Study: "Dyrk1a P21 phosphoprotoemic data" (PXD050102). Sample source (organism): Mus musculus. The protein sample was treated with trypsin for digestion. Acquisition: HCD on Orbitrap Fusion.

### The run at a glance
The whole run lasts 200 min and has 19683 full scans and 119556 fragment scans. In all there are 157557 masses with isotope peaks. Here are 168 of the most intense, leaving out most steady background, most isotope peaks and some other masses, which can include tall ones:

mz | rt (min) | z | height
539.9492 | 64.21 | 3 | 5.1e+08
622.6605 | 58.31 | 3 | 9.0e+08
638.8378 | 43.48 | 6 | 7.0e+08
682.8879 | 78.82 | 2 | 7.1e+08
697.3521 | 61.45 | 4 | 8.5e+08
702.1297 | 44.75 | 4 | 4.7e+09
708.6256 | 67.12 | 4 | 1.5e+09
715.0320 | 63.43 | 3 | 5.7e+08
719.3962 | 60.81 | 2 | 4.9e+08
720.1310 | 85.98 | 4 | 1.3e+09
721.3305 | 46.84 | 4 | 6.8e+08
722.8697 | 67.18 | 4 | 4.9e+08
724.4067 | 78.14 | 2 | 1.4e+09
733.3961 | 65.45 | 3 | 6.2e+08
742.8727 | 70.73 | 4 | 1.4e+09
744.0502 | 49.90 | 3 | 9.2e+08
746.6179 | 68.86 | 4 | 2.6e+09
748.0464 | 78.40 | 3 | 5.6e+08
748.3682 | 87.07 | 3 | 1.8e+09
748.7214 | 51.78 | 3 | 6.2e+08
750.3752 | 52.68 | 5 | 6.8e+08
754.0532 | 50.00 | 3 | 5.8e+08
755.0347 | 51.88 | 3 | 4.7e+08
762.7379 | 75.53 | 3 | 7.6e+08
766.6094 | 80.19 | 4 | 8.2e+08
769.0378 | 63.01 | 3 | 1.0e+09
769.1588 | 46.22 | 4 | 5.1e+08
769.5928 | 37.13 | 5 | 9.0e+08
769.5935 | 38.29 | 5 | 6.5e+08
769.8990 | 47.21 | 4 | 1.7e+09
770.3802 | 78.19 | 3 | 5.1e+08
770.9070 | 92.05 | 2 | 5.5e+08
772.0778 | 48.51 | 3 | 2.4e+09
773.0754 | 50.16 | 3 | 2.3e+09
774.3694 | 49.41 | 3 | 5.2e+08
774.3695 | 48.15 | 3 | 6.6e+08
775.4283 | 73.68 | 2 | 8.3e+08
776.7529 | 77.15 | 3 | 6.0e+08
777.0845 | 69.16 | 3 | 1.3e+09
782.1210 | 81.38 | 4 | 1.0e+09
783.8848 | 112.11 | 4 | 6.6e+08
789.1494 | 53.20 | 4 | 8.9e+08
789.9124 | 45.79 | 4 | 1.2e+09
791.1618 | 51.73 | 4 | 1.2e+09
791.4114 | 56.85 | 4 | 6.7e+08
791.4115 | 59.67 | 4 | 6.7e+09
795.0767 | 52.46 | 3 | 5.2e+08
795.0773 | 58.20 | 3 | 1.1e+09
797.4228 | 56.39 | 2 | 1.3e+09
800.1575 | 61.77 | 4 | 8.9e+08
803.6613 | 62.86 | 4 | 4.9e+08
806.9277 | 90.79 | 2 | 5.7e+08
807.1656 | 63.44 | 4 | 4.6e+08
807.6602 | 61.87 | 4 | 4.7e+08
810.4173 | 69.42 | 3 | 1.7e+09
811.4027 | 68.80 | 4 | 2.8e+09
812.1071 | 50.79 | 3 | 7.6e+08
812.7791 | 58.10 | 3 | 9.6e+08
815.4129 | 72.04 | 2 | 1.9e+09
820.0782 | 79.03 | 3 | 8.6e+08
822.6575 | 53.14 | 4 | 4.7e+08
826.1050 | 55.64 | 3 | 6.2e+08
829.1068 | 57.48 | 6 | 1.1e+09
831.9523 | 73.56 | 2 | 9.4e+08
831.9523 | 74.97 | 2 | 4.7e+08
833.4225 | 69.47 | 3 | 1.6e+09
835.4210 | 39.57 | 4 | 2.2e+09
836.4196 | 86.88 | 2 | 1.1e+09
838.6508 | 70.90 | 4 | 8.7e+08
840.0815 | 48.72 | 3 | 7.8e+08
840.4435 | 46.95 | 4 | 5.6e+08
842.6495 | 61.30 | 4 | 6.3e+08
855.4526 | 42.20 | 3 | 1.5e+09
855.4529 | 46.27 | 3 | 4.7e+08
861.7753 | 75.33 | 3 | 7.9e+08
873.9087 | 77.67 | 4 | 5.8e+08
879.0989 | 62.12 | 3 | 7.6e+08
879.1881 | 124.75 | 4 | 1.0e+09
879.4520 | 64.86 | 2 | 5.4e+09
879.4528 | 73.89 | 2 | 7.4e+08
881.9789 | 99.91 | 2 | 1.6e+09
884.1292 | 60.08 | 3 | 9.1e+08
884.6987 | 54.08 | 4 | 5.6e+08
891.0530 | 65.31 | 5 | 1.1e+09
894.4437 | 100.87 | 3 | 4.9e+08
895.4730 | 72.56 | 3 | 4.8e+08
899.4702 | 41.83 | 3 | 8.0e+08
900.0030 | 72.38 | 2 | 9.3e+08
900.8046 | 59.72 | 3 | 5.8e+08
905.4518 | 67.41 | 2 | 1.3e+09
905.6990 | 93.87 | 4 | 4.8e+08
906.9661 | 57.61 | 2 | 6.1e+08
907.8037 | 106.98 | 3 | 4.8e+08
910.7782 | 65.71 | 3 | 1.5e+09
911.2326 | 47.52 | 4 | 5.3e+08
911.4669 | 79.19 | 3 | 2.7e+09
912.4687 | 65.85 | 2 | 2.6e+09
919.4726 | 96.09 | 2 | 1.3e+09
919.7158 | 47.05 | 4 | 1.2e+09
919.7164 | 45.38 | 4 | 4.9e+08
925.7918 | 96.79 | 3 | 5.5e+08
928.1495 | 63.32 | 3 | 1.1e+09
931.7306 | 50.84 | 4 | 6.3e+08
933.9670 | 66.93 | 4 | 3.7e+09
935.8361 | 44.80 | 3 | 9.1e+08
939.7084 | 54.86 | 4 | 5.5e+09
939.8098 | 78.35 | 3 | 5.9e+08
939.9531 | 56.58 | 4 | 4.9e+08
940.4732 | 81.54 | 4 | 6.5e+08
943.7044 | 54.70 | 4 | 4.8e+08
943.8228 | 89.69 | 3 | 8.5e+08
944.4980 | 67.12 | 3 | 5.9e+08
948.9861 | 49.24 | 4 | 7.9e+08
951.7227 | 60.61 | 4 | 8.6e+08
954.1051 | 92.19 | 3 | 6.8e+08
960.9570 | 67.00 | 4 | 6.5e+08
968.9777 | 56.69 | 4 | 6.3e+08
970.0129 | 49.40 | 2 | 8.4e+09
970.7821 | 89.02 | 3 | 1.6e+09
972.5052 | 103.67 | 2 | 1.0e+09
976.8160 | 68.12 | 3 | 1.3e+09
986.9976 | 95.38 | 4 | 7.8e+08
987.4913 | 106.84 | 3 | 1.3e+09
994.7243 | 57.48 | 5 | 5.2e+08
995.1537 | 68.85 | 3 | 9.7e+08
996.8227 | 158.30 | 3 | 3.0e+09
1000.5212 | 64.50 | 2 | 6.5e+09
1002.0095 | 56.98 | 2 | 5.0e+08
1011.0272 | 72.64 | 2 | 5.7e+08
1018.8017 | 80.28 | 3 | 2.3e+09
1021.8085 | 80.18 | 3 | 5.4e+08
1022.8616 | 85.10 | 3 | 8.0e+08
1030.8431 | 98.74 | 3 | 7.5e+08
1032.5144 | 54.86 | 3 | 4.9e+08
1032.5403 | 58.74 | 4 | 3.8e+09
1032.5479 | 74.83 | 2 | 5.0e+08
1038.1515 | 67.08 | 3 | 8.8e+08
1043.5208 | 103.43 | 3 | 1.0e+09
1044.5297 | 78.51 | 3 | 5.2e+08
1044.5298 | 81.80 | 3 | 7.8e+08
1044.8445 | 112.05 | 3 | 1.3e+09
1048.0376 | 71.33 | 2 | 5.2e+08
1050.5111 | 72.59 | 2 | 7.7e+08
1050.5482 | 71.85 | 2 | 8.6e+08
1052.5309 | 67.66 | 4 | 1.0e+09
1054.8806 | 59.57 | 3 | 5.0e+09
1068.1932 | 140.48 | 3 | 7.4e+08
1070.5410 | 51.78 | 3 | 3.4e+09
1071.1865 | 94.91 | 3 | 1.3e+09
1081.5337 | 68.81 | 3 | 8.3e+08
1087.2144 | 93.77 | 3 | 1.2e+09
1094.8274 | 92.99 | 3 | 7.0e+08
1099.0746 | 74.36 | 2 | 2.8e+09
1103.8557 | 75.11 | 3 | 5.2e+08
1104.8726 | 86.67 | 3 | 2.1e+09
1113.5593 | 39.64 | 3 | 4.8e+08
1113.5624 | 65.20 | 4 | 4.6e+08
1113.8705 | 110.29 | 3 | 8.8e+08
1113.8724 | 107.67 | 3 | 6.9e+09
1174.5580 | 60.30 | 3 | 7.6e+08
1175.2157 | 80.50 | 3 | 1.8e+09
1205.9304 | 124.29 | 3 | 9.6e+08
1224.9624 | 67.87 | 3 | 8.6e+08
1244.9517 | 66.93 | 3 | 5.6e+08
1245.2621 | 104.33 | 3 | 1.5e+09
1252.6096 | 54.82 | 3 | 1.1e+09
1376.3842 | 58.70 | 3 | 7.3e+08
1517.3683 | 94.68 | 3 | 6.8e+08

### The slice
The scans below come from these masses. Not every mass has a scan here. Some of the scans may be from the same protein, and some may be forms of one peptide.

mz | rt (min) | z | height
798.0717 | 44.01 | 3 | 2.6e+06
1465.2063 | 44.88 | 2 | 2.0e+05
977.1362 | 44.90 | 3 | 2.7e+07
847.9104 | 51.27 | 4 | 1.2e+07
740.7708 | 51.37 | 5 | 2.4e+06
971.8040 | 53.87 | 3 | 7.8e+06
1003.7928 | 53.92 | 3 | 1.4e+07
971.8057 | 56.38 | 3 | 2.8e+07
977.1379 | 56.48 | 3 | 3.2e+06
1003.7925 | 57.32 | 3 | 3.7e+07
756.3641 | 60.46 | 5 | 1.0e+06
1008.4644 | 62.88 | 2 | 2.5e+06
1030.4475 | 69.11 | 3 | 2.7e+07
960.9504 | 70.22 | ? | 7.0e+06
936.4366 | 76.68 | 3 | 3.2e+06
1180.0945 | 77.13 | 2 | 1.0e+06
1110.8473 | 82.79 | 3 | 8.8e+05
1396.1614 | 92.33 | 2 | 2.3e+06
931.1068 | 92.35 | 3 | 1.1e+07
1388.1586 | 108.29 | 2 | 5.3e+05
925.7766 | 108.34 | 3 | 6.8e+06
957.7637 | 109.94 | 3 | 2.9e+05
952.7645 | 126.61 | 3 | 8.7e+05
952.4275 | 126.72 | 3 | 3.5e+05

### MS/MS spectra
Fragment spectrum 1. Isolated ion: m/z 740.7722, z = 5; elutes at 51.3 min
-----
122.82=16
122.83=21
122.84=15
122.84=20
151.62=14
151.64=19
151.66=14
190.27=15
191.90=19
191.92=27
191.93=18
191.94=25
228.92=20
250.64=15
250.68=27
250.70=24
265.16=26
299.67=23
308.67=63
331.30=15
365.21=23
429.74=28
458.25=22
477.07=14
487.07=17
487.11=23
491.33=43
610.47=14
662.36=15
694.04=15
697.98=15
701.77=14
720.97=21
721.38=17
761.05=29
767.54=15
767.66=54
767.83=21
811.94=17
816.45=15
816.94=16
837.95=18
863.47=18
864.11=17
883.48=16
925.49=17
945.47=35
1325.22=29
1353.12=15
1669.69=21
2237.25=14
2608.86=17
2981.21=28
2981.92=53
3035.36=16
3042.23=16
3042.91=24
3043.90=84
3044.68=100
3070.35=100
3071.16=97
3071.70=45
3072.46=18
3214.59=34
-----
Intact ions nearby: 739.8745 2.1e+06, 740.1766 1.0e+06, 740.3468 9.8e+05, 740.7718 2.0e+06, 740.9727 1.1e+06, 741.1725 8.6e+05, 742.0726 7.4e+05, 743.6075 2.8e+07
Peptide: no confident match

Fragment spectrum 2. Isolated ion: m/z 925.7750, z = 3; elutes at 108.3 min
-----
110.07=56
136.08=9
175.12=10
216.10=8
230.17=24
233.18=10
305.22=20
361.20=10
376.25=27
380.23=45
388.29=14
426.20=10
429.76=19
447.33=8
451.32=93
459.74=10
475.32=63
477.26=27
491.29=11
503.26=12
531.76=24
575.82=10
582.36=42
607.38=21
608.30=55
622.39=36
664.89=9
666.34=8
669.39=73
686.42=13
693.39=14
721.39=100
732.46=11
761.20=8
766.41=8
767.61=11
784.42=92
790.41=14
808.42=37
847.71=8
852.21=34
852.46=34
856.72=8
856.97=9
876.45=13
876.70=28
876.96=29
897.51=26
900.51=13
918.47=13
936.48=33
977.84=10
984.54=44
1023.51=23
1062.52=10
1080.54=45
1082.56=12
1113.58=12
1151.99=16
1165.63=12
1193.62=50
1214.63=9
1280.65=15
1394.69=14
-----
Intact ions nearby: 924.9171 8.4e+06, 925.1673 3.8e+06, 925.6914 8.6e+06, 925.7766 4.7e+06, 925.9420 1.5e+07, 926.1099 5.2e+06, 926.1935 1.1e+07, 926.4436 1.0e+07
Peptide: (tmtpro)-GDMISQSGLSNS(ph)TESLDSMK(tmtpro)
Conf.: high, 90%
Not ruled out: (tmtpro)-GDMISQSGLSNST(ph)ESLDSMK(tmtpro) (very low, 5%)
Localization is not certain.
Assignments (first sequence): 216.10 = int. SQ | 305.22 = whole tag | 451.32 = y1 | 477.26 = b2 | 582.36 = y2 | 608.30 = b3 | 669.39 = y3 | 693.39 = a4 | 721.39 = b4 | 766.41 = y4-H2O | 784.42 = y4 | 790.41 = b5-H2O | 808.42 = b5 | 897.51 = y5 | 918.47 = b6-H2O | 936.48 = b6 | 984.54 = y6 | 1023.51 = b7 | 1062.52 = b8-H2O | 1080.54 = b8 | 1113.58 = y7 | 1193.62 = b9 | 1214.63 = y8 | 1280.65 = b10 | 1394.69 = b11

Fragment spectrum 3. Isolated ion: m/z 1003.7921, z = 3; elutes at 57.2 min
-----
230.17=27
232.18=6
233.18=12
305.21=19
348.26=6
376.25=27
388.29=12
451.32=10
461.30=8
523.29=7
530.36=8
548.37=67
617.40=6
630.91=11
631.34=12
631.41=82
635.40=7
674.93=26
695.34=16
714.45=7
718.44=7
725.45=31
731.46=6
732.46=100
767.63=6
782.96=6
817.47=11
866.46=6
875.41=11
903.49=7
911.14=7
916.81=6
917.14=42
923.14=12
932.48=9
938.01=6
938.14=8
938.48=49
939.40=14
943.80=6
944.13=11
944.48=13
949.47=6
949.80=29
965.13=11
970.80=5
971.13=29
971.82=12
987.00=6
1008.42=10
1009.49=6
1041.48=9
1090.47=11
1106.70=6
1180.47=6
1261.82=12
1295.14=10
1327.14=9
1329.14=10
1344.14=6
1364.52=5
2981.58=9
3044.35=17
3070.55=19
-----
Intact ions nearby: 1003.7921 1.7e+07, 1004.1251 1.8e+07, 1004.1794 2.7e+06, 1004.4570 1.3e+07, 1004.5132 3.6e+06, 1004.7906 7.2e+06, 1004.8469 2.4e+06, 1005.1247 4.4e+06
Peptide: (tmtpro)-AM(ox)GDEDS(ph)GDS(ph)DTSPK(tmtpro)PSPK(tmtpro)
Conf.: very high, 98%
Assignments: 305.21 = whole tag | 348.26 = a1 | 376.25 = b1 | 451.32 = y1 | 523.29 = b2 | 530.36 = y2-H2O | 548.37 = y2 | 617.40 = y3-H2O | 631.34 = b4-CH4SO | 631.41 = y6(2+) | 635.40 = y3 | 674.93 = y7(2+) | 695.34 = b4 | 714.45 = y4-H2O | 718.44 = int. TSPK(tmtpro) | 725.45 = y8(2+) | 732.46 = y4 | 782.96 = y9(2+) | 817.47 = y10-H3PO4(2+) | 866.46 = y10(2+) | 875.41 = b6-CH4SO | 903.49 = y12-H3PO4(2+) | 939.40 = b6 | 971.13 = precursor-H3PO4(3+) | 987.00 = y13-H3PO4(2+) | 1008.42 = b7-H3PO4 | 1090.47 = b15-H3PO4(2+) | 1180.47 = b9-H3PO4 | 1261.82 = y6

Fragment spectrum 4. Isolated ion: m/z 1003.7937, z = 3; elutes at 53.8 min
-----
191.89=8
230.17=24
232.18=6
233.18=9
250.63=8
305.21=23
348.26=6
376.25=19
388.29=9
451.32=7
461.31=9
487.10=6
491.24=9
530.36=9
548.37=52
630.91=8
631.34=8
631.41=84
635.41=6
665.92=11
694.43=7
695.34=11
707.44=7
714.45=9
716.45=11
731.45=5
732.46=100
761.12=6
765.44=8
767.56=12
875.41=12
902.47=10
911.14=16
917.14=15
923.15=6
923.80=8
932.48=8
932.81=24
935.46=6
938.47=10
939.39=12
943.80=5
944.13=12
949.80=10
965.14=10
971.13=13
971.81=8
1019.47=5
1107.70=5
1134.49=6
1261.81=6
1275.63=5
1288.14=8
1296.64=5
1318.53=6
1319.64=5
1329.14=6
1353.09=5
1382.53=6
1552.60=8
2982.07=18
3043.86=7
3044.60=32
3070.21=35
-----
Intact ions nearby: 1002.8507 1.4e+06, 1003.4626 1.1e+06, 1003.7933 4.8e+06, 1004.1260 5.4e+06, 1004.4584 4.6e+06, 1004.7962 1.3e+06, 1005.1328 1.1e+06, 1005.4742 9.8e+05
The same precursor as scan 3, but 3 min earlier. A modification may sit on another residue here, which would move the fragments between the two sites. Recurring here: scan 3's b1, b4, y1, y2, y3, y4, y6 and y6(2+).
Peptide: (tmtpro)-AM(ox)GDEDS(ph)GDSDTS(ph)PK(tmtpro)PSPK(tmtpro)
Conf.: low, 60%
Not ruled out: (tmtpro)-AM(ox)GDEDSGDS(ph)DTS(ph)PK(tmtpro)PSPK(tmtpro) (low, 40%)
Localization is not certain.
Assignments (first sequence): 305.21 = whole tag | 348.26 = a1 | 376.25 = b1 | 451.32 = y1 | 530.36 = y2-H2O | 548.37 = y2 | 631.34 = b4-CH4SO | 631.41 = y6(2+) | 635.41 = y3 | 665.92 = y7-H3PO4(2+) | 695.34 = b4 | 714.45 = y4-H2O | 716.45 = y8-H3PO4(2+) | 732.46 = y4 | 765.44 = y8(2+) | 875.41 = b6-CH4SO | 971.13 = precursor-H3PO4(3+) | 1261.81 = y6 | 1382.53 = b11-H3PO4

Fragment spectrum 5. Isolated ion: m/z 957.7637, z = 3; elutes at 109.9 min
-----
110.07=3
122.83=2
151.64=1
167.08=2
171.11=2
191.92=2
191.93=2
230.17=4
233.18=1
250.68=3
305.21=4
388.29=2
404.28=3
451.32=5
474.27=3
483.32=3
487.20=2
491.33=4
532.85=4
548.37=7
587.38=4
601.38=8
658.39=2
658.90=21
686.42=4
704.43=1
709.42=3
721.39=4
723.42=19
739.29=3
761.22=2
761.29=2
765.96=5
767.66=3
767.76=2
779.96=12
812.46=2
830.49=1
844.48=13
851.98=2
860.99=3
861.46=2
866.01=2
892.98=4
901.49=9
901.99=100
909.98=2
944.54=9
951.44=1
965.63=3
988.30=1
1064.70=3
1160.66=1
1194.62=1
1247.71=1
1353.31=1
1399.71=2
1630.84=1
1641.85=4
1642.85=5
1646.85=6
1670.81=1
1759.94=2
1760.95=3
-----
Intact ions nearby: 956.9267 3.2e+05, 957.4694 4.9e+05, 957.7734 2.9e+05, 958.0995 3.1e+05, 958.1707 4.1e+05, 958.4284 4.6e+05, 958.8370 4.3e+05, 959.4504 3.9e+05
Peptide: (tmtpro)-GDMIS(ph)QSGLSNSTES(ph)LDSM(ox)K(tmtpro)
Conf.: very low, 5%
Not ruled out: (tmtpro)-GDMIS(ph)QSGLSNSTESLDS(ph)M(ox)K(tmtpro) (very low, 5%); (tmtpro)-GDMISQS(ph)GLSNSTES(ph)LDSM(ox)K(tmtpro) (very low, 5%); (tmtpro)-GDMISQS(ph)GLSNSTESLDS(ph)M(ox)K(tmtpro) (very low, 5%)
Localization is not certain.
Assignments (first sequence): 305.21 = whole tag | 451.32 = y1 | 721.39 = b4 | 1670.81 = y13-H3PO4

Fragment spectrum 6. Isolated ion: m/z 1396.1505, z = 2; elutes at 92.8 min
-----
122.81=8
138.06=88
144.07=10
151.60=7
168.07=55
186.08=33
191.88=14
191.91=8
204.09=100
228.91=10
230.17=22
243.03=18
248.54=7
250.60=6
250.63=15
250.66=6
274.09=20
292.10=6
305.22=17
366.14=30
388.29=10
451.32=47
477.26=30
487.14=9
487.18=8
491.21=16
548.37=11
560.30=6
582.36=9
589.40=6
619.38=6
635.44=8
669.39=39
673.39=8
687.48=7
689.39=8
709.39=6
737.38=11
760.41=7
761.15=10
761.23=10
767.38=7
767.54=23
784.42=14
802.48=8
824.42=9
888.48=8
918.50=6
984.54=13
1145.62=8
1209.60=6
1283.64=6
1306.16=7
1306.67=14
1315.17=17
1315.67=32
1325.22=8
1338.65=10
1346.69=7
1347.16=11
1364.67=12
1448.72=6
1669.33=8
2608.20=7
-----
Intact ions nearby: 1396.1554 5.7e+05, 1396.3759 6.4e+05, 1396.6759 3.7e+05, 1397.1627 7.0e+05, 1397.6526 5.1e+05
Against scan 2, this peptide measures about 15.98 Da heavier. Shared peaks include that scan's b2, y1, y2, y3, y4 and y6. Moved by the same mass: scan 2's b4 to 737.38, b5 to 824.42, b9 to 1209.60.
Peptide: (tmtpro)-GDM(ox)ISQSGLSNS(ph)TESLDSMK(tmtpro)
Conf.: low, 50%
Not ruled out: (tmtpro)-GDM(ox)ISQSGLSNST(ph)ESLDSMK(tmtpro) (very low, 25%); (tmtpro)-GDM(ox)ISQSGLS(ph)NSTESLDSMK(tmtpro) (very low, 15%)
Localization is not certain.
Assignments (first sequence): 305.22 = whole tag | 451.32 = y1 | 477.26 = b2 | 560.30 = b3-CH4SO | 582.36 = y2 | 669.39 = y3 | 673.39 = b4-CH4SO | 709.39 = a4 | 737.38 = b4 | 760.41 = b5-CH4SO | 784.42 = y4 | 824.42 = b5 | 888.48 = b6-CH4SO | 984.54 = y6 | 1145.62 = b9-CH4SO | 1209.60 = b9 | 1283.64 = y9-H3PO4 | 1346.69 = b11-CH4SO | 1347.16 = precursor-H3PO4(2+)

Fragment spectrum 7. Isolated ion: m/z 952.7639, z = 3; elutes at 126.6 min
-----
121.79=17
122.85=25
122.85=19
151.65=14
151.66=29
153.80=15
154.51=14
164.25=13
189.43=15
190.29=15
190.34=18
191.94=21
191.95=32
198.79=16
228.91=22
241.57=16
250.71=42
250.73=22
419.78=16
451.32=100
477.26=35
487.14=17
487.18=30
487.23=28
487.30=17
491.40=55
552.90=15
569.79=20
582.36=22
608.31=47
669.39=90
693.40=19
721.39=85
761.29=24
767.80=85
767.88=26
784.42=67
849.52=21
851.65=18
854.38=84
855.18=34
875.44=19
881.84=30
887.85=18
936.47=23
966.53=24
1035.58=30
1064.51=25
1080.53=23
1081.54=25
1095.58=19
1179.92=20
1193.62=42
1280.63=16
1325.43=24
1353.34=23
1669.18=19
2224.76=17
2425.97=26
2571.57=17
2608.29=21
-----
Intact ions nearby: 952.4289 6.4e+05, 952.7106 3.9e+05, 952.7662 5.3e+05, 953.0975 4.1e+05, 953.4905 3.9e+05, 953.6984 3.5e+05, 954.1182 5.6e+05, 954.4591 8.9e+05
Peptide: (tmtpro)-GDMISQSGLSNS(ph)TES(ph)LDSMK(tmtpro) with an M+1 precursor
Conf.: low, 60%
Not ruled out: (tmtpro)-GDMISQSGLSNST(ph)ES(ph)LDSMK(tmtpro) with an M+1 precursor (very low, 20%); (tmtpro)-GDMISQSGLS(ph)NSTES(ph)LDSMK(tmtpro) with an M+1 precursor (very low, 10%); (tmtpro)-GDMISQSGLSN(deam)S(ph)TES(ph)LDSMK(tmtpro) (very low, 5%)
Assignments (first sequence): 451.32 = y1 | 477.26 = b2 | 582.36 = y2 | 608.31 = b3 | 669.39 = y3 | 721.39 = b4 | 784.42 = y4 | 936.47 = b6 | 966.53 = y6-H3PO4 | 1064.51 = y6 | 1080.53 = b8 | 1081.54 = b8 isotope | 1095.58 = y7-H3PO4 | 1193.62 = b9

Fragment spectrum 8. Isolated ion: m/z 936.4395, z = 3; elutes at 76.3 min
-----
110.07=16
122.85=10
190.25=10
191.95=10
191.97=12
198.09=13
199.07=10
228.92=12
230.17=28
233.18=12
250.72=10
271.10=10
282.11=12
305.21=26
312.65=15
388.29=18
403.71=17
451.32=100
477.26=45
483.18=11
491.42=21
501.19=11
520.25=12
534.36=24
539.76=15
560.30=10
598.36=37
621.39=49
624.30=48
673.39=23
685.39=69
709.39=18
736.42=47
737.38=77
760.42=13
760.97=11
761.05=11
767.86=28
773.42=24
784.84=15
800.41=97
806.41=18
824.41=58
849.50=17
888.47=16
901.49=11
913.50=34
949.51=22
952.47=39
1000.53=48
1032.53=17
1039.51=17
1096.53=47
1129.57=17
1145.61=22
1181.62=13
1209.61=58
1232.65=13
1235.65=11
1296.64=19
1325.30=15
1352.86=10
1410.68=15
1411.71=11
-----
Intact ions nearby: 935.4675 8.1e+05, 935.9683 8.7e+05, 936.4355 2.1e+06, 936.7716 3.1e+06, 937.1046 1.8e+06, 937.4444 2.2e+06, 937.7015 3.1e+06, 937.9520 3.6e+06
Peptide: (tmtpro)-GDM(ox)ISQSGLSNS(ph)TESLDSM(ox)K(tmtpro)
Conf.: moderate, 65%
Not ruled out: (tmtpro)-GDM(ox)ISQSGLSNST(ph)ESLDSM(ox)K(tmtpro) (very low, 30%)
Localization is not certain.
Assignments (first sequence): 305.21 = whole tag | 451.32 = y1 | 477.26 = b2 | 534.36 = y2-CH4SO | 560.30 = b3-CH4SO | 598.36 = y2 | 621.39 = y3-CH4SO | 624.30 = b3 | 673.39 = b4-CH4SO | 685.39 = y3 | 709.39 = a4 | 736.42 = y4-CH4SO | 737.38 = b4 | 760.42 = b5-CH4SO | 800.41 = y4 | 806.41 = b5-H2O | 824.41 = b5 | 849.50 = y5-CH4SO | 888.47 = b6-CH4SO | 913.50 = y5 | 952.47 = b6 | 1000.53 = y6 | 1032.53 = b8-CH4SO | 1039.51 = b7 | 1096.53 = b8 | 1129.57 = y7 | 1145.61 = b9-CH4SO | 1181.62 = a9 | 1209.61 = b9 | 1232.65 = b10-CH4SO | 1296.64 = b10 | 1410.68 = b11

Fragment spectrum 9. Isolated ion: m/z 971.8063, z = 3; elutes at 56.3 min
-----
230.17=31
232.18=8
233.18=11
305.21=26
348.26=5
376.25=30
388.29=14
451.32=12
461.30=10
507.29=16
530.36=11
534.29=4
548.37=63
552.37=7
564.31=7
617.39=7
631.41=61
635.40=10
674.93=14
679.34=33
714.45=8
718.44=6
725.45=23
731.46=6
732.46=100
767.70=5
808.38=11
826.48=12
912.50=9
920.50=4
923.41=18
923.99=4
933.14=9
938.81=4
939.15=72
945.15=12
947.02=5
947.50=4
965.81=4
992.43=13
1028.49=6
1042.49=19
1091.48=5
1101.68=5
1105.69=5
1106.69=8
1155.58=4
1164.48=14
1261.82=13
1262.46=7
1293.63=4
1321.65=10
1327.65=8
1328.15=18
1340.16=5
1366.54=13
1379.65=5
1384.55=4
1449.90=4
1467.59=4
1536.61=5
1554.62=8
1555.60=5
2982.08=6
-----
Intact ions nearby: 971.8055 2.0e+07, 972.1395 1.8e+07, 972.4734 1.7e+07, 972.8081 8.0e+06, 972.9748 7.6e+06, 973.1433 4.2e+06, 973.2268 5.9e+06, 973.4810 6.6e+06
Relative to scan 3, this peptide measures about 95.96 Da lighter. The peaks in common include that scan's y1, y2, y3, y4, y6, y6(2+), y7(2+) and y8(2+).
Peptide: (tmtpro)-AMGDEDS(ph)GDSDTSPK(tmtpro)PSPK(tmtpro)
Conf.: very high, 99%
Assignments: 305.21 = whole tag | 348.26 = a1 | 376.25 = b1 | 451.32 = y1 | 507.29 = b2 | 530.36 = y2-H2O | 548.37 = y2 | 564.31 = b3 | 617.39 = y3-H2O | 631.41 = y6(2+) | 635.40 = y3 | 674.93 = y7(2+) | 679.34 = b4 | 714.45 = y4-H2O | 718.44 = int. TSPK(tmtpro) | 725.45 = y8(2+) | 732.46 = y4 | 808.38 = b5 | 826.48 = y10(2+) | 912.50 = y12(2+) | 923.41 = b6 | 939.15 = precursor-H3PO4(3+) | 947.02 = y13-H3PO4(2+) | 965.81 = precursor-H2O(3+) | 992.43 = b7-H3PO4 | 1042.49 = b15-H3PO4(2+) | 1091.48 = b15(2+) | 1164.48 = b9-H3PO4 | 1261.82 = y6 | 1262.46 = b9 | 1366.54 = b11-H3PO4 | 1449.90 = y8 | 1467.59 = b12-H3PO4 | 1554.62 = b13-H3PO4

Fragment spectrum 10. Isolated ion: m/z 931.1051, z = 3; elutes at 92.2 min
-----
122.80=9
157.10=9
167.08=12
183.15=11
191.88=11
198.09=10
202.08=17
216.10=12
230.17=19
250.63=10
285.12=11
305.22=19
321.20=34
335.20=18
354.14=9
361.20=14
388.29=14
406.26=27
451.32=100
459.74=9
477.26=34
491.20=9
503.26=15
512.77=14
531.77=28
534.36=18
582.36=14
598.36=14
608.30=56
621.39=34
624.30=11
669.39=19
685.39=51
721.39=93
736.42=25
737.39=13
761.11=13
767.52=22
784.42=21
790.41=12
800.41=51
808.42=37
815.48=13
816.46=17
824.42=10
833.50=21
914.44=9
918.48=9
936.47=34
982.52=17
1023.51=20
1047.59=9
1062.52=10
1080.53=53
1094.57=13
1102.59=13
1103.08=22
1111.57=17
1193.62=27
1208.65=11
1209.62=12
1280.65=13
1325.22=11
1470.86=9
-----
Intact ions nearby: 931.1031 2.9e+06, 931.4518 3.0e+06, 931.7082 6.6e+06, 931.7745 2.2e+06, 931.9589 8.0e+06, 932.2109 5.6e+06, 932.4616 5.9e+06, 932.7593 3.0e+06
Against scan 2, this peptide measures about 15.99 Da heavier. Shared peaks include that scan's b4, b5, b6, b7, b8, b9, b10 and y1. Shifted by that mass: scan 2's y2 to 598.36, y3 to 685.39, y4 to 800.41.
Peptide: (tmtpro)-GDMISQSGLSNSTES(ph)LDSM(ox)K(tmtpro)
Conf.: high, 95%
Assignments: 198.09 = int. SQ-H2O | 202.08 = int. SN | 216.10 = int. SQ | 305.22 = whole tag | 451.32 = y1 | 477.26 = b2 | 534.36 = y2-CH4SO | 598.36 = y2 | 608.30 = b3 | 621.39 = y3-CH4SO | 685.39 = y3 | 721.39 = b4 | 736.42 = y4-CH4SO | 790.41 = b5-H2O | 800.41 = y4 | 808.42 = b5 | 936.47 = b6 | 982.52 = y6-H3PO4 | 1023.51 = b7 | 1062.52 = b8-H2O | 1080.53 = b8 | 1111.57 = y7-H3PO4 | 1193.62 = b9 | 1280.65 = b10

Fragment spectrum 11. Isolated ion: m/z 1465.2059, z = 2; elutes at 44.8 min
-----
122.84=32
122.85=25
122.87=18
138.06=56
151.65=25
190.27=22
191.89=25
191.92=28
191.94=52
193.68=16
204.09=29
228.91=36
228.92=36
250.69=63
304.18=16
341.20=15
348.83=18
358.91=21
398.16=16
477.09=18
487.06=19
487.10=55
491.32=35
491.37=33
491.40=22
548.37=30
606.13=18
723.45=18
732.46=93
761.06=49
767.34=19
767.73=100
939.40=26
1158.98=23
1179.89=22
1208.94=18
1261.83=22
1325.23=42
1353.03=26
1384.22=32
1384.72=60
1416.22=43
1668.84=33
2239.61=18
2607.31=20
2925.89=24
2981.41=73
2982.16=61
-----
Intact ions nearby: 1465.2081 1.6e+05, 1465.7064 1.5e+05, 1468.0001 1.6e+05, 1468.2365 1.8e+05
Peptide: (tmtpro)-AM(ox)GDEDS(ph)GDSDTSPK(tmtpro)PSPK(tmtpro)
Conf.: very low, 30%
Not ruled out: (tmtpro)-AM(ox)GDEDSGDSDTS(ph)PK(tmtpro)PSPK(tmtpro) (very low, 10%); (tmtpro)-AM(ox)GDEDSGDS(ph)DTSPK(tmtpro)PSPK(tmtpro) (very low, 10%)
Localization is not certain.
Assignments (first sequence): 548.37 = y2 | 732.46 = y4 | 939.40 = b6 | 1261.83 = y6 | 1416.22 = precursor-H3PO4(2+)

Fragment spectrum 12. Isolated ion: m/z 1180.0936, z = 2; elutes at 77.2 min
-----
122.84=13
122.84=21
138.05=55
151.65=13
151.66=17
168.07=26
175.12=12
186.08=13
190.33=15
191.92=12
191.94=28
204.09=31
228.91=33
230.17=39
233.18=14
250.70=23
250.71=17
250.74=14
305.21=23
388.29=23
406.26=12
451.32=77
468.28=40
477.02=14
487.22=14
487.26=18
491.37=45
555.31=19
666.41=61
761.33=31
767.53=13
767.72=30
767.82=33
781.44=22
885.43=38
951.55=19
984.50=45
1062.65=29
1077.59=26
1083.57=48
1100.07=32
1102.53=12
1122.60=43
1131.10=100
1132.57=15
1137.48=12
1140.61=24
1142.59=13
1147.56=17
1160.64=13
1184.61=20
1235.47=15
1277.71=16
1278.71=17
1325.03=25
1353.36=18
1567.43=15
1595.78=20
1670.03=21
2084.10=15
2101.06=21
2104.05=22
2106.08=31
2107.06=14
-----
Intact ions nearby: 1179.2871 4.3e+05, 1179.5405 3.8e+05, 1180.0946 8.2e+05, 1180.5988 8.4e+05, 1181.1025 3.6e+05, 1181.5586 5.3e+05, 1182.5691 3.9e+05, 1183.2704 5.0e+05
Peptide: (tmtpro)-YSNSEVVTGS(ph)GLDSQK(tmtpro)
Conf.: very high, 99%
Assignments: 305.21 = whole tag | 451.32 = y1 | 468.28 = b1 | 555.31 = b2 | 666.41 = y3 | 781.44 = y4 | 885.43 = b5 | 951.55 = y6 | 984.50 = b6 | 1077.59 = y8-H3PO4 | 1083.57 = b7 | 1131.10 = precursor-H3PO4(2+) | 1184.61 = b8 | 1277.71 = y10-H3PO4 | 1278.71 = y10-H3PO4 isotope | 1595.78 = b13-H3PO4

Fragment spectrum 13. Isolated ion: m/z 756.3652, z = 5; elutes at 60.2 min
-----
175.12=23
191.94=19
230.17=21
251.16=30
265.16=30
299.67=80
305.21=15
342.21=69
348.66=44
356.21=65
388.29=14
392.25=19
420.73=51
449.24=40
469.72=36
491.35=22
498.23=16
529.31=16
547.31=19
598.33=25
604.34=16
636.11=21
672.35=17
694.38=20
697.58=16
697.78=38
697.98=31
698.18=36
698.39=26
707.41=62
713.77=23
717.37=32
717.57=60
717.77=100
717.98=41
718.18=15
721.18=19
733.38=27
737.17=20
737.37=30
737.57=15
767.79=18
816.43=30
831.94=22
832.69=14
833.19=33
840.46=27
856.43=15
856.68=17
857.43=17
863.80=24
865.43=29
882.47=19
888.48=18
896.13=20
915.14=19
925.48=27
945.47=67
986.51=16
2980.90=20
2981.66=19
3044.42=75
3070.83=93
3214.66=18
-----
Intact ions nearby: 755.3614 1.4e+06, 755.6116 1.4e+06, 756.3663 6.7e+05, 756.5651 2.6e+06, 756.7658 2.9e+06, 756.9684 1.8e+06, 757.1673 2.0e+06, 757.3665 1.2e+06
Peptide: (tmtpro)-SHS(ph)LEGPSK(tmtpro)GS(ph)VNGGK(tmtpro)AS(ph)PDESQTLR
Conf.: low, 50%
Not ruled out: (tmtpro)-SHS(ph)LEGPS(ph)K(tmtpro)GSVNGGK(tmtpro)AS(ph)PDESQTLR (very low, 35%)
Localization is not certain.
Assignments (first sequence): 175.12 = y1 | 265.16 = b2(2+) | 299.67 = b3-H3PO4(2+) | 305.21 = whole tag | 348.66 = b3(2+) | 356.21 = b4-H3PO4(2+) | 392.25 = b1 | 420.73 = b5-H3PO4(2+) | 449.24 = b6-H3PO4(2+) | 469.72 = b5(2+) | 498.23 = b6(2+) | 529.31 = b2 | 598.33 = b3-H3PO4 | 604.34 = y5 | 733.38 = y6 | 816.43 = y13-H3PO4(2+) | 840.46 = b5-H3PO4 | 865.43 = y13(2+) | 945.47 = y8

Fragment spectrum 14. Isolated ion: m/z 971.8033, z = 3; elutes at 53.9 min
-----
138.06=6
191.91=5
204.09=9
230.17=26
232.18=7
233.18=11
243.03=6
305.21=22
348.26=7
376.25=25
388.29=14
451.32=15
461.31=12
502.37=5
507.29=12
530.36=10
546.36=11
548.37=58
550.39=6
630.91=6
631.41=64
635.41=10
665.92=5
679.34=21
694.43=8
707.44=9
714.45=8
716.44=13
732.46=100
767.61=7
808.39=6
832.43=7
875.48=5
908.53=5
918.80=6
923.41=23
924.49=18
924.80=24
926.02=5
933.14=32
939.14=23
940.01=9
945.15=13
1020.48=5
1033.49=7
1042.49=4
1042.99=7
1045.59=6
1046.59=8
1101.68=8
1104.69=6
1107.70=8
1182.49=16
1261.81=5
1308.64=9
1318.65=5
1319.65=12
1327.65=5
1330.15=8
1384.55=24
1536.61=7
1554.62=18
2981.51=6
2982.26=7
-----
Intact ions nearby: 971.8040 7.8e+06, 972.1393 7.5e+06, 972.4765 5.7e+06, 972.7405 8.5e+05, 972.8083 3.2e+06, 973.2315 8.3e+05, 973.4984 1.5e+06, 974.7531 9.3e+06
The same precursor as scan 9, but 2 min earlier. A modification may sit on another residue here, which would move the fragments between the two sites. Shared peaks include that scan's b5, b6, y1, y2, y3, y4, y6 and y6(2+).
Peptide: (tmtpro)-AMGDEDSGDSDTS(ph)PK(tmtpro)PSPK(tmtpro)
Conf.: very high, 99%
Assignments: 305.21 = whole tag | 348.26 = a1 | 376.25 = b1 | 451.32 = y1 | 507.29 = b2 | 530.36 = y2-H2O | 548.37 = y2 | 631.41 = y6(2+) | 635.41 = y3 | 665.92 = y7-H3PO4(2+) | 679.34 = b4 | 714.45 = y4-H2O | 716.44 = y8-H3PO4(2+) | 732.46 = y4 | 808.39 = b5 | 923.41 = b6 | 939.14 = precursor-H3PO4(3+) | 1042.49 = b15-H3PO4(2+) | 1042.99 = b15-H3PO4(2+) isotope | 1182.49 = b9 | 1261.81 = y6 | 1384.55 = b11 | 1554.62 = b13-H3PO4

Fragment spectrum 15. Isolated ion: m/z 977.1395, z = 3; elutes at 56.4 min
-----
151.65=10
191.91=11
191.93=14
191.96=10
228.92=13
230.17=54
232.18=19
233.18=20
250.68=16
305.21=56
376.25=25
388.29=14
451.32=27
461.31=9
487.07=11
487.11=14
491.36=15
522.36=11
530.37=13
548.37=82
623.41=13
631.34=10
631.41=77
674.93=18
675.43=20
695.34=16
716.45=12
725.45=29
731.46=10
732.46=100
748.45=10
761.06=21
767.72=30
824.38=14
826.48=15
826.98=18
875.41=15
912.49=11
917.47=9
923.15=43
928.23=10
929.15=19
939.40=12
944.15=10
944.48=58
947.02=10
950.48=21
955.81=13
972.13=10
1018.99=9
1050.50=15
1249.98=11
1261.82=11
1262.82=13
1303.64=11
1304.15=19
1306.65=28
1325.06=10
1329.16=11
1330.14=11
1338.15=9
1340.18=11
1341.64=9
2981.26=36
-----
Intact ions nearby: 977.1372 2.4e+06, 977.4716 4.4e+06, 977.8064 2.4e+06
Against scan 3, the neutral mass is about 79.96 Da lighter. Recurring here: scan 3's b6, y1, y2, y4, y6, y6(2+), y7(2+) and y8(2+). Shifted by that mass, divided by the ion's charge: that scan's y10(2+) to 826.48.
Peptide: (tmtpro)-AM(ox)GDEDS(ph)GDSDTSPK(tmtpro)PSPK(tmtpro)
Conf.: very high, 98%
Assignments: 305.21 = whole tag | 376.25 = b1 | 451.32 = y1 | 530.37 = y2-H2O | 548.37 = y2 | 631.41 = y6(2+) | 674.93 = y7(2+) | 675.43 = y7(2+) isotope | 695.34 = b4 | 716.45 = y8-H2O(2+) | 725.45 = y8(2+) | 732.46 = y4 | 824.38 = b5 | 826.48 = y10(2+) | 826.98 = y10(2+) isotope | 875.41 = b6-CH4SO | 939.40 = b6 | 944.48 = precursor-H3PO4(3+) | 947.02 = y13-H3PO4(2+) | 955.81 = precursor-CH4SO(3+) | 1261.82 = y6 | 1262.82 = y6 isotope

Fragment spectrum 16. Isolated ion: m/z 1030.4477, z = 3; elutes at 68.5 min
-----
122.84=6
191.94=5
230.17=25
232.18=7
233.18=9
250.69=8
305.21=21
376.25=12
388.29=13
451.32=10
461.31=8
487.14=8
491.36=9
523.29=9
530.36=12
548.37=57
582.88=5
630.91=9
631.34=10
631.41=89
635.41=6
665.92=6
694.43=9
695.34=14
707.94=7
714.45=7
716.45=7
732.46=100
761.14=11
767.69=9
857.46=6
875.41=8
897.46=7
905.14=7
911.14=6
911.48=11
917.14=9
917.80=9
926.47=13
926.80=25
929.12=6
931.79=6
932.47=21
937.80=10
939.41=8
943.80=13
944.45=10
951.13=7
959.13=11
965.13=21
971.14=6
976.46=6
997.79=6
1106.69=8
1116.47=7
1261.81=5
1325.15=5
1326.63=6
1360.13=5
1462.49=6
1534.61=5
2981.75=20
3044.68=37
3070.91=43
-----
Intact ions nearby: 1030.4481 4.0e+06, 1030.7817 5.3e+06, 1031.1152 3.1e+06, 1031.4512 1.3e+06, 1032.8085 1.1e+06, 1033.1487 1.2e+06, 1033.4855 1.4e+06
Compared with scan 3, the neutral mass is about 79.97 Da heavier. The peaks in common include that scan's b4, b6, y1, y2, y3, y4, y6 and y6(2+).
Peptide: (tmtpro)-AM(ox)GDEDS(ph)GDS(ph)DTS(ph)PK(tmtpro)PSPK(tmtpro)
Conf.: very high, 98%
Assignments: 305.21 = whole tag | 376.25 = b1 | 451.32 = y1 | 523.29 = b2 | 530.36 = y2-H2O | 548.37 = y2 | 582.88 = y5(2+) | 631.34 = b4-CH4SO | 631.41 = y6(2+) | 635.41 = y3 | 665.92 = y7-H3PO4(2+) | 695.34 = b4 | 714.45 = y4-H2O | 716.45 = y8-H3PO4(2+) | 732.46 = y4 | 857.46 = y10-H3PO4(2+) | 875.41 = b6-CH4SO | 939.41 = b6 | 997.79 = precursor-H3PO4(3+) | 1261.81 = y6 | 1462.49 = b11-H3PO4

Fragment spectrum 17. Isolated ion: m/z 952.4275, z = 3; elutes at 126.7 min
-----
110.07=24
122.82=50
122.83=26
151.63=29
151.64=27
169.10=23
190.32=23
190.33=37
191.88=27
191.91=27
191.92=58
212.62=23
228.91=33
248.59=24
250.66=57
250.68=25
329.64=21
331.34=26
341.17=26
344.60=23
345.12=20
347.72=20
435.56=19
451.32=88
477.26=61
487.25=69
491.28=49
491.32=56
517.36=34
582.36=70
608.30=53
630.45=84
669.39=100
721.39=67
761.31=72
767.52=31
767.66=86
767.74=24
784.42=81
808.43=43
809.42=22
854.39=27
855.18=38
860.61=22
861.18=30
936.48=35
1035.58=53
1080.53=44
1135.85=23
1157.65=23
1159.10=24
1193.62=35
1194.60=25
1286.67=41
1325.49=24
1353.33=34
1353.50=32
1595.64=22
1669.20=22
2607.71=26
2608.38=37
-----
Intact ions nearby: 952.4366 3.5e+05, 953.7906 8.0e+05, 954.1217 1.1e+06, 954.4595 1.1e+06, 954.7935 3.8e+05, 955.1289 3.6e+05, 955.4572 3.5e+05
Peptide: (tmtpro)-GDMISQSGLSNS(ph)TES(ph)LDSMK(tmtpro)
Conf.: very low, 20%
Not ruled out: (tmtpro)-GDMISQSGLS(ph)NSTES(ph)LDSMK(tmtpro) (very low, 20%); (tmtpro)-GDMISQSGLSNST(ph)ES(ph)LDSMK(tmtpro) (very low, 15%); (tmtpro)-GDMISQSGLS(ph)NS(ph)TESLDSMK(tmtpro) (very low, 15%)
Localization is not certain.
Assignments (first sequence): 451.32 = y1 | 477.26 = b2 | 582.36 = y2 | 608.30 = b3 | 669.39 = y3 | 721.39 = b4 | 784.42 = y4 | 808.43 = b5 | 936.48 = b6 | 1080.53 = b8 | 1193.62 = b9

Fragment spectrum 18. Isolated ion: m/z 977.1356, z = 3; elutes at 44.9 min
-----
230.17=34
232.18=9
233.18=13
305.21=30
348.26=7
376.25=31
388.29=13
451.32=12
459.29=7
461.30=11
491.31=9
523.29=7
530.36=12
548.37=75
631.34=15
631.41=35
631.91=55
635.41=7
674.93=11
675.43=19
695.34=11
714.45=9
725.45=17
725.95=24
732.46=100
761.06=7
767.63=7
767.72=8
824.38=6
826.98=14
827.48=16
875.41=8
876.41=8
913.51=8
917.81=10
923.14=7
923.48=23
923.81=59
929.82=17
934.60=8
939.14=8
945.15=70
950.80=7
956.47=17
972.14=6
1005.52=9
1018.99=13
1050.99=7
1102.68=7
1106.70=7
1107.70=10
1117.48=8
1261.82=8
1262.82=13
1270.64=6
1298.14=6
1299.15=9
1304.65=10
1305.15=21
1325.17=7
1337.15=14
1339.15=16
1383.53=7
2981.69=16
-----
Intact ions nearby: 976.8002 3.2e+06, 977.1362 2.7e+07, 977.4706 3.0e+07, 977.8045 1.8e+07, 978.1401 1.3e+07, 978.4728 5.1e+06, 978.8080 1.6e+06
The same precursor as scan 15, but 12 min earlier. Shared peaks include scan 15's b5, y1, y2, y4, y6, y6(2+), y7(2+) and y8(2+).
Peptide: (tmtpro)-AM(ox)GDEDS(ph)GDSDTSPK(tmtpro)PSPK(tmtpro)
Conf.: moderate, 80%
Not ruled out: (tmtpro)-AM(ox)GDEDSGDS(ph)DTSPK(tmtpro)PSPK(tmtpro) (very low, 15%)
Localization is not certain.
Assignments (first sequence): 305.21 = whole tag | 348.26 = a1 | 376.25 = b1 | 451.32 = y1 | 459.29 = b2-CH4SO | 523.29 = b2 | 530.36 = y2-H2O | 548.37 = y2 | 631.34 = b4-CH4SO | 631.41 = y6(2+) | 635.41 = y3 | 674.93 = y7(2+) | 695.34 = b4 | 714.45 = y4-H2O | 725.45 = y8(2+) | 725.95 = y8(2+) isotope | 732.46 = y4 | 824.38 = b5 | 875.41 = b6-CH4SO | 876.41 = b6-CH4SO isotope | 1261.82 = y6

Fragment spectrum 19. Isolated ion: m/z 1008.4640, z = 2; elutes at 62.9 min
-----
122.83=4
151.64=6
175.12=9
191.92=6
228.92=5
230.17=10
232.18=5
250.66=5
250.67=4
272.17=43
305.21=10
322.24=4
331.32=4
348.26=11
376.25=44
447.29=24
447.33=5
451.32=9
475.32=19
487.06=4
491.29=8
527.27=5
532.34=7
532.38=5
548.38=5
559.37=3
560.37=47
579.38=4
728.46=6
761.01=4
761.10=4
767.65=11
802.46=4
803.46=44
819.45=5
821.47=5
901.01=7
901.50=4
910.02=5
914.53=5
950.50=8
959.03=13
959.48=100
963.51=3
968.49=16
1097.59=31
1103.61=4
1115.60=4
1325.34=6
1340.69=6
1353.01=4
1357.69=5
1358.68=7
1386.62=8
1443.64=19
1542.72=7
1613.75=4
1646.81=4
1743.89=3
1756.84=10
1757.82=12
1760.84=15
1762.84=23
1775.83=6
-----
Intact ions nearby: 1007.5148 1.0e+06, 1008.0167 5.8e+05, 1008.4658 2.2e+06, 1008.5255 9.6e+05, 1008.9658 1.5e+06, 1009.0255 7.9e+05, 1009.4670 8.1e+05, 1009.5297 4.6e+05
Peptide: (tmtpro)-AVGPSSTQAC(cam)QWS(ph)PR
Conf.: very high, 99%
Assignments: 175.12 = y1 | 272.17 = y2 | 305.21 = whole tag | 348.26 = a1 | 376.25 = b1 | 447.33 = a2 | 475.32 = b2 | 527.27 = y4-H3PO4 | 532.34 = b3 | 803.46 = b6 | 959.48 = precursor-H3PO4(2+) | 1103.61 = b9 | 1386.62 = y12-H3PO4 | 1443.64 = y13-H3PO4 | 1542.72 = y14-H3PO4 | 1646.81 = b13-H3PO4

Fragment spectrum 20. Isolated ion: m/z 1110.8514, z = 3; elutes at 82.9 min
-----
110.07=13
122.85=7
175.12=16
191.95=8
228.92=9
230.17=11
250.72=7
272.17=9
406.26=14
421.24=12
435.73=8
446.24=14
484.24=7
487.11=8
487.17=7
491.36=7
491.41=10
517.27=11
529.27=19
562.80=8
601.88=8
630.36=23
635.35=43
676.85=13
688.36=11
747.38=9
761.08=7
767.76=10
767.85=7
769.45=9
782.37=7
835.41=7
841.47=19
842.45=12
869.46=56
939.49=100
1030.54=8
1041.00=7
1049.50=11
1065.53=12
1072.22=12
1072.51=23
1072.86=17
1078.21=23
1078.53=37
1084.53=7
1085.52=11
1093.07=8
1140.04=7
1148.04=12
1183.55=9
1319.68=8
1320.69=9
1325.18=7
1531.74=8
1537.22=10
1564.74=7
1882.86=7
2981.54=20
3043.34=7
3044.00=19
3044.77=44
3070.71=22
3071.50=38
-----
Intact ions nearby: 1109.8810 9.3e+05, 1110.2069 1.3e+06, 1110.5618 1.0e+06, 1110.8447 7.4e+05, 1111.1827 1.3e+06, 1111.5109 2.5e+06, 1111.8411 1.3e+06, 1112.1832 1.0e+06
Peptide: (tmtpro)-SEDSSESHEEEQAPEGRGPNMLFPGGPR
Conf.: very low, 20%
Not ruled out: (tmtpro)-GIC(cam)FSSLPNTM(ox)ESDK(tmtpro)MLC(cam)M(ox)ESPR (very low, 5%); (tmtpro)-GIC(cam)FSSLPNTMESDK(tmtpro)M(ox)LC(cam)M(ox)ESPR (very low, 5%)
Assignments (first sequence): 110.07 = Imm-H | 175.12 = y1 | 272.17 = y2 | 1084.53 = y20(2+)

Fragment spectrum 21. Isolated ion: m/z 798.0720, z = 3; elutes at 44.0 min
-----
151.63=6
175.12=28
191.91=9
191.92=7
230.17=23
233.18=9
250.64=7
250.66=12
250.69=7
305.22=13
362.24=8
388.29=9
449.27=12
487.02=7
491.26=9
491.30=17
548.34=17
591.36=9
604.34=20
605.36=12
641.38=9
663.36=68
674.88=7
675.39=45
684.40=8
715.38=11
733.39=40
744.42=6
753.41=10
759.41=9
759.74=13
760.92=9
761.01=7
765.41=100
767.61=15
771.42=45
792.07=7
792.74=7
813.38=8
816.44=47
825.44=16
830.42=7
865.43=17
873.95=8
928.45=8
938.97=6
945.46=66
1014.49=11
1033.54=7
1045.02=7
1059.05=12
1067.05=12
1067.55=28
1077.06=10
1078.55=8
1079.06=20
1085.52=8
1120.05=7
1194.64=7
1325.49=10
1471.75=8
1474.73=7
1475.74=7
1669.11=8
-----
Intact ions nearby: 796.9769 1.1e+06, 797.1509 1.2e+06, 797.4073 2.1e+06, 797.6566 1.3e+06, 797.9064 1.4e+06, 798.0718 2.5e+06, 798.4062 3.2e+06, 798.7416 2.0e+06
Peptide: (tmtpro)-GSVN(deam)GGK(tmtpro)AS(ph)PDESQTLR
Conf.: high, 90%
Assignments: 175.12 = y1 | 250.64 = y4-NH3(2+) | 305.22 = whole tag | 362.24 = b1 | 449.27 = b2 | 548.34 = b3 | 604.34 = y5 | 605.36 = b7(2+) | 663.36 = b4 | 675.39 = b9-H3PO4(2+) | 715.38 = y6-H2O | 733.39 = y6 | 759.41 = y11-H3PO4(2+) | 765.41 = precursor-H3PO4(3+) | 792.07 = precursor-H2O(3+) | 816.44 = y13-H3PO4(2+) | 830.42 = b11(2+) | 865.43 = y13(2+) | 873.95 = y14-H3PO4(2+) | 928.45 = y8-NH3 | 945.46 = y8 | 1014.49 = y9-H3PO4 | 1085.52 = y10-H3PO4

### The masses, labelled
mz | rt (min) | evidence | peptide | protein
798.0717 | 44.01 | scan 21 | (tmtpro)-GSVN(deam)GGK(tmtpro)AS(ph)PDESQTLR | Dlgap1
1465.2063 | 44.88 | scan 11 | (tmtpro)-AM(ox)GDEDS(ph)GDSDTSPK(tmtpro)PSPK(tmtpro) (only a guess) | Dlgap1, if the peptide is right
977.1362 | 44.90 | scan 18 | (tmtpro)-AM(ox)GDEDS(ph)GDSDTSPK(tmtpro)PSPK(tmtpro) (site uncertain) | Dlgap1
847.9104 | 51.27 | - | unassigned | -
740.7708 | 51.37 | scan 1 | unassigned | -
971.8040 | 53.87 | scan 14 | (tmtpro)-AMGDEDSGDSDTS(ph)PK(tmtpro)PSPK(tmtpro) | Dlgap1
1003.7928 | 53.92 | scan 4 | (tmtpro)-AM(ox)GDEDS(ph)GDSDTS(ph)PK(tmtpro)PSPK(tmtpro) (site uncertain) | Dlgap1
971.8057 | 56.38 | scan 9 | (tmtpro)-AMGDEDS(ph)GDSDTSPK(tmtpro)PSPK(tmtpro) | Dlgap1
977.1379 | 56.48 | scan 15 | (tmtpro)-AM(ox)GDEDS(ph)GDSDTSPK(tmtpro)PSPK(tmtpro) | Dlgap1
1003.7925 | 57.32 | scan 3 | (tmtpro)-AM(ox)GDEDS(ph)GDS(ph)DTSPK(tmtpro)PSPK(tmtpro) | Dlgap1
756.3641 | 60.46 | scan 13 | (tmtpro)-SHS(ph)LEGPSK(tmtpro)GS(ph)VNGGK(tmtpro)AS(ph)PDESQTLR (site uncertain) | Dlgap1
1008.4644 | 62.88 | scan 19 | (tmtpro)-AVGPSSTQAC(cam)QWS(ph)PR | Cyfip2
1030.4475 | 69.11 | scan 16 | (tmtpro)-AM(ox)GDEDS(ph)GDS(ph)DTS(ph)PK(tmtpro)PSPK(tmtpro) | Dlgap1
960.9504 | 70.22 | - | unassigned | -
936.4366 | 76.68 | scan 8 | (tmtpro)-GDM(ox)ISQSGLSNS(ph)TESLDSM(ox)K(tmtpro) (site uncertain) | Dlgap1
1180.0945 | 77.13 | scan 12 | (tmtpro)-YSNSEVVTGS(ph)GLDSQK(tmtpro) | Cyfip2
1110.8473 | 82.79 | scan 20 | (tmtpro)-SEDSSESHEEEQAPEGRGPNMLFPGGPR (only a guess) | -
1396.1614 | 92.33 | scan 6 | (tmtpro)-GDM(ox)ISQSGLSNS(ph)TESLDSMK(tmtpro) (site uncertain) | Dlgap1
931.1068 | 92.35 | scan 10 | (tmtpro)-GDMISQSGLSNSTES(ph)LDSM(ox)K(tmtpro) | Dlgap1
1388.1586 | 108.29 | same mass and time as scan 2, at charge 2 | (tmtpro)-GDMISQSGLSNS(ph)TESLDSMK(tmtpro) (site uncertain) | Dlgap1
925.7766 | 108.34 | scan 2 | (tmtpro)-GDMISQSGLSNS(ph)TESLDSMK(tmtpro) (site uncertain) | Dlgap1
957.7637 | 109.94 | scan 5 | (tmtpro)-GDMIS(ph)QSGLSNSTES(ph)LDSM(ox)K(tmtpro) (only a guess) | Dlgap1, if the peptide is right
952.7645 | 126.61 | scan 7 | (tmtpro)-GDMISQSGLSNS(ph)TES(ph)LDSMK(tmtpro) with an M+1 precursor (modification uncertain) | Dlgap1
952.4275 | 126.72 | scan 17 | (tmtpro)-GDMISQSGLSNS(ph)TES(ph)LDSMK(tmtpro) (only a guess) | Dlgap1, if the peptide is right

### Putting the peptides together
- Scans 2, 3, 4, 6, 7, 8, 9, 10, 13, 14, 15, 16, 18 and 21: 4 peptides of Disks large-associated protein 1 (Dlgap1, Q9D415). These scans cover residues 152-177, 356-374 and 594-613 of its 992 residues. Scans 5, 11 and 17 may belong here too.
- Scans 12 and 19: 2 peptides of Cytoplasmic FMR1 interacting protein 2 (Cyfip2, F6QD74). These scans cover residues 36-51 and 220-234 of its 948 residues.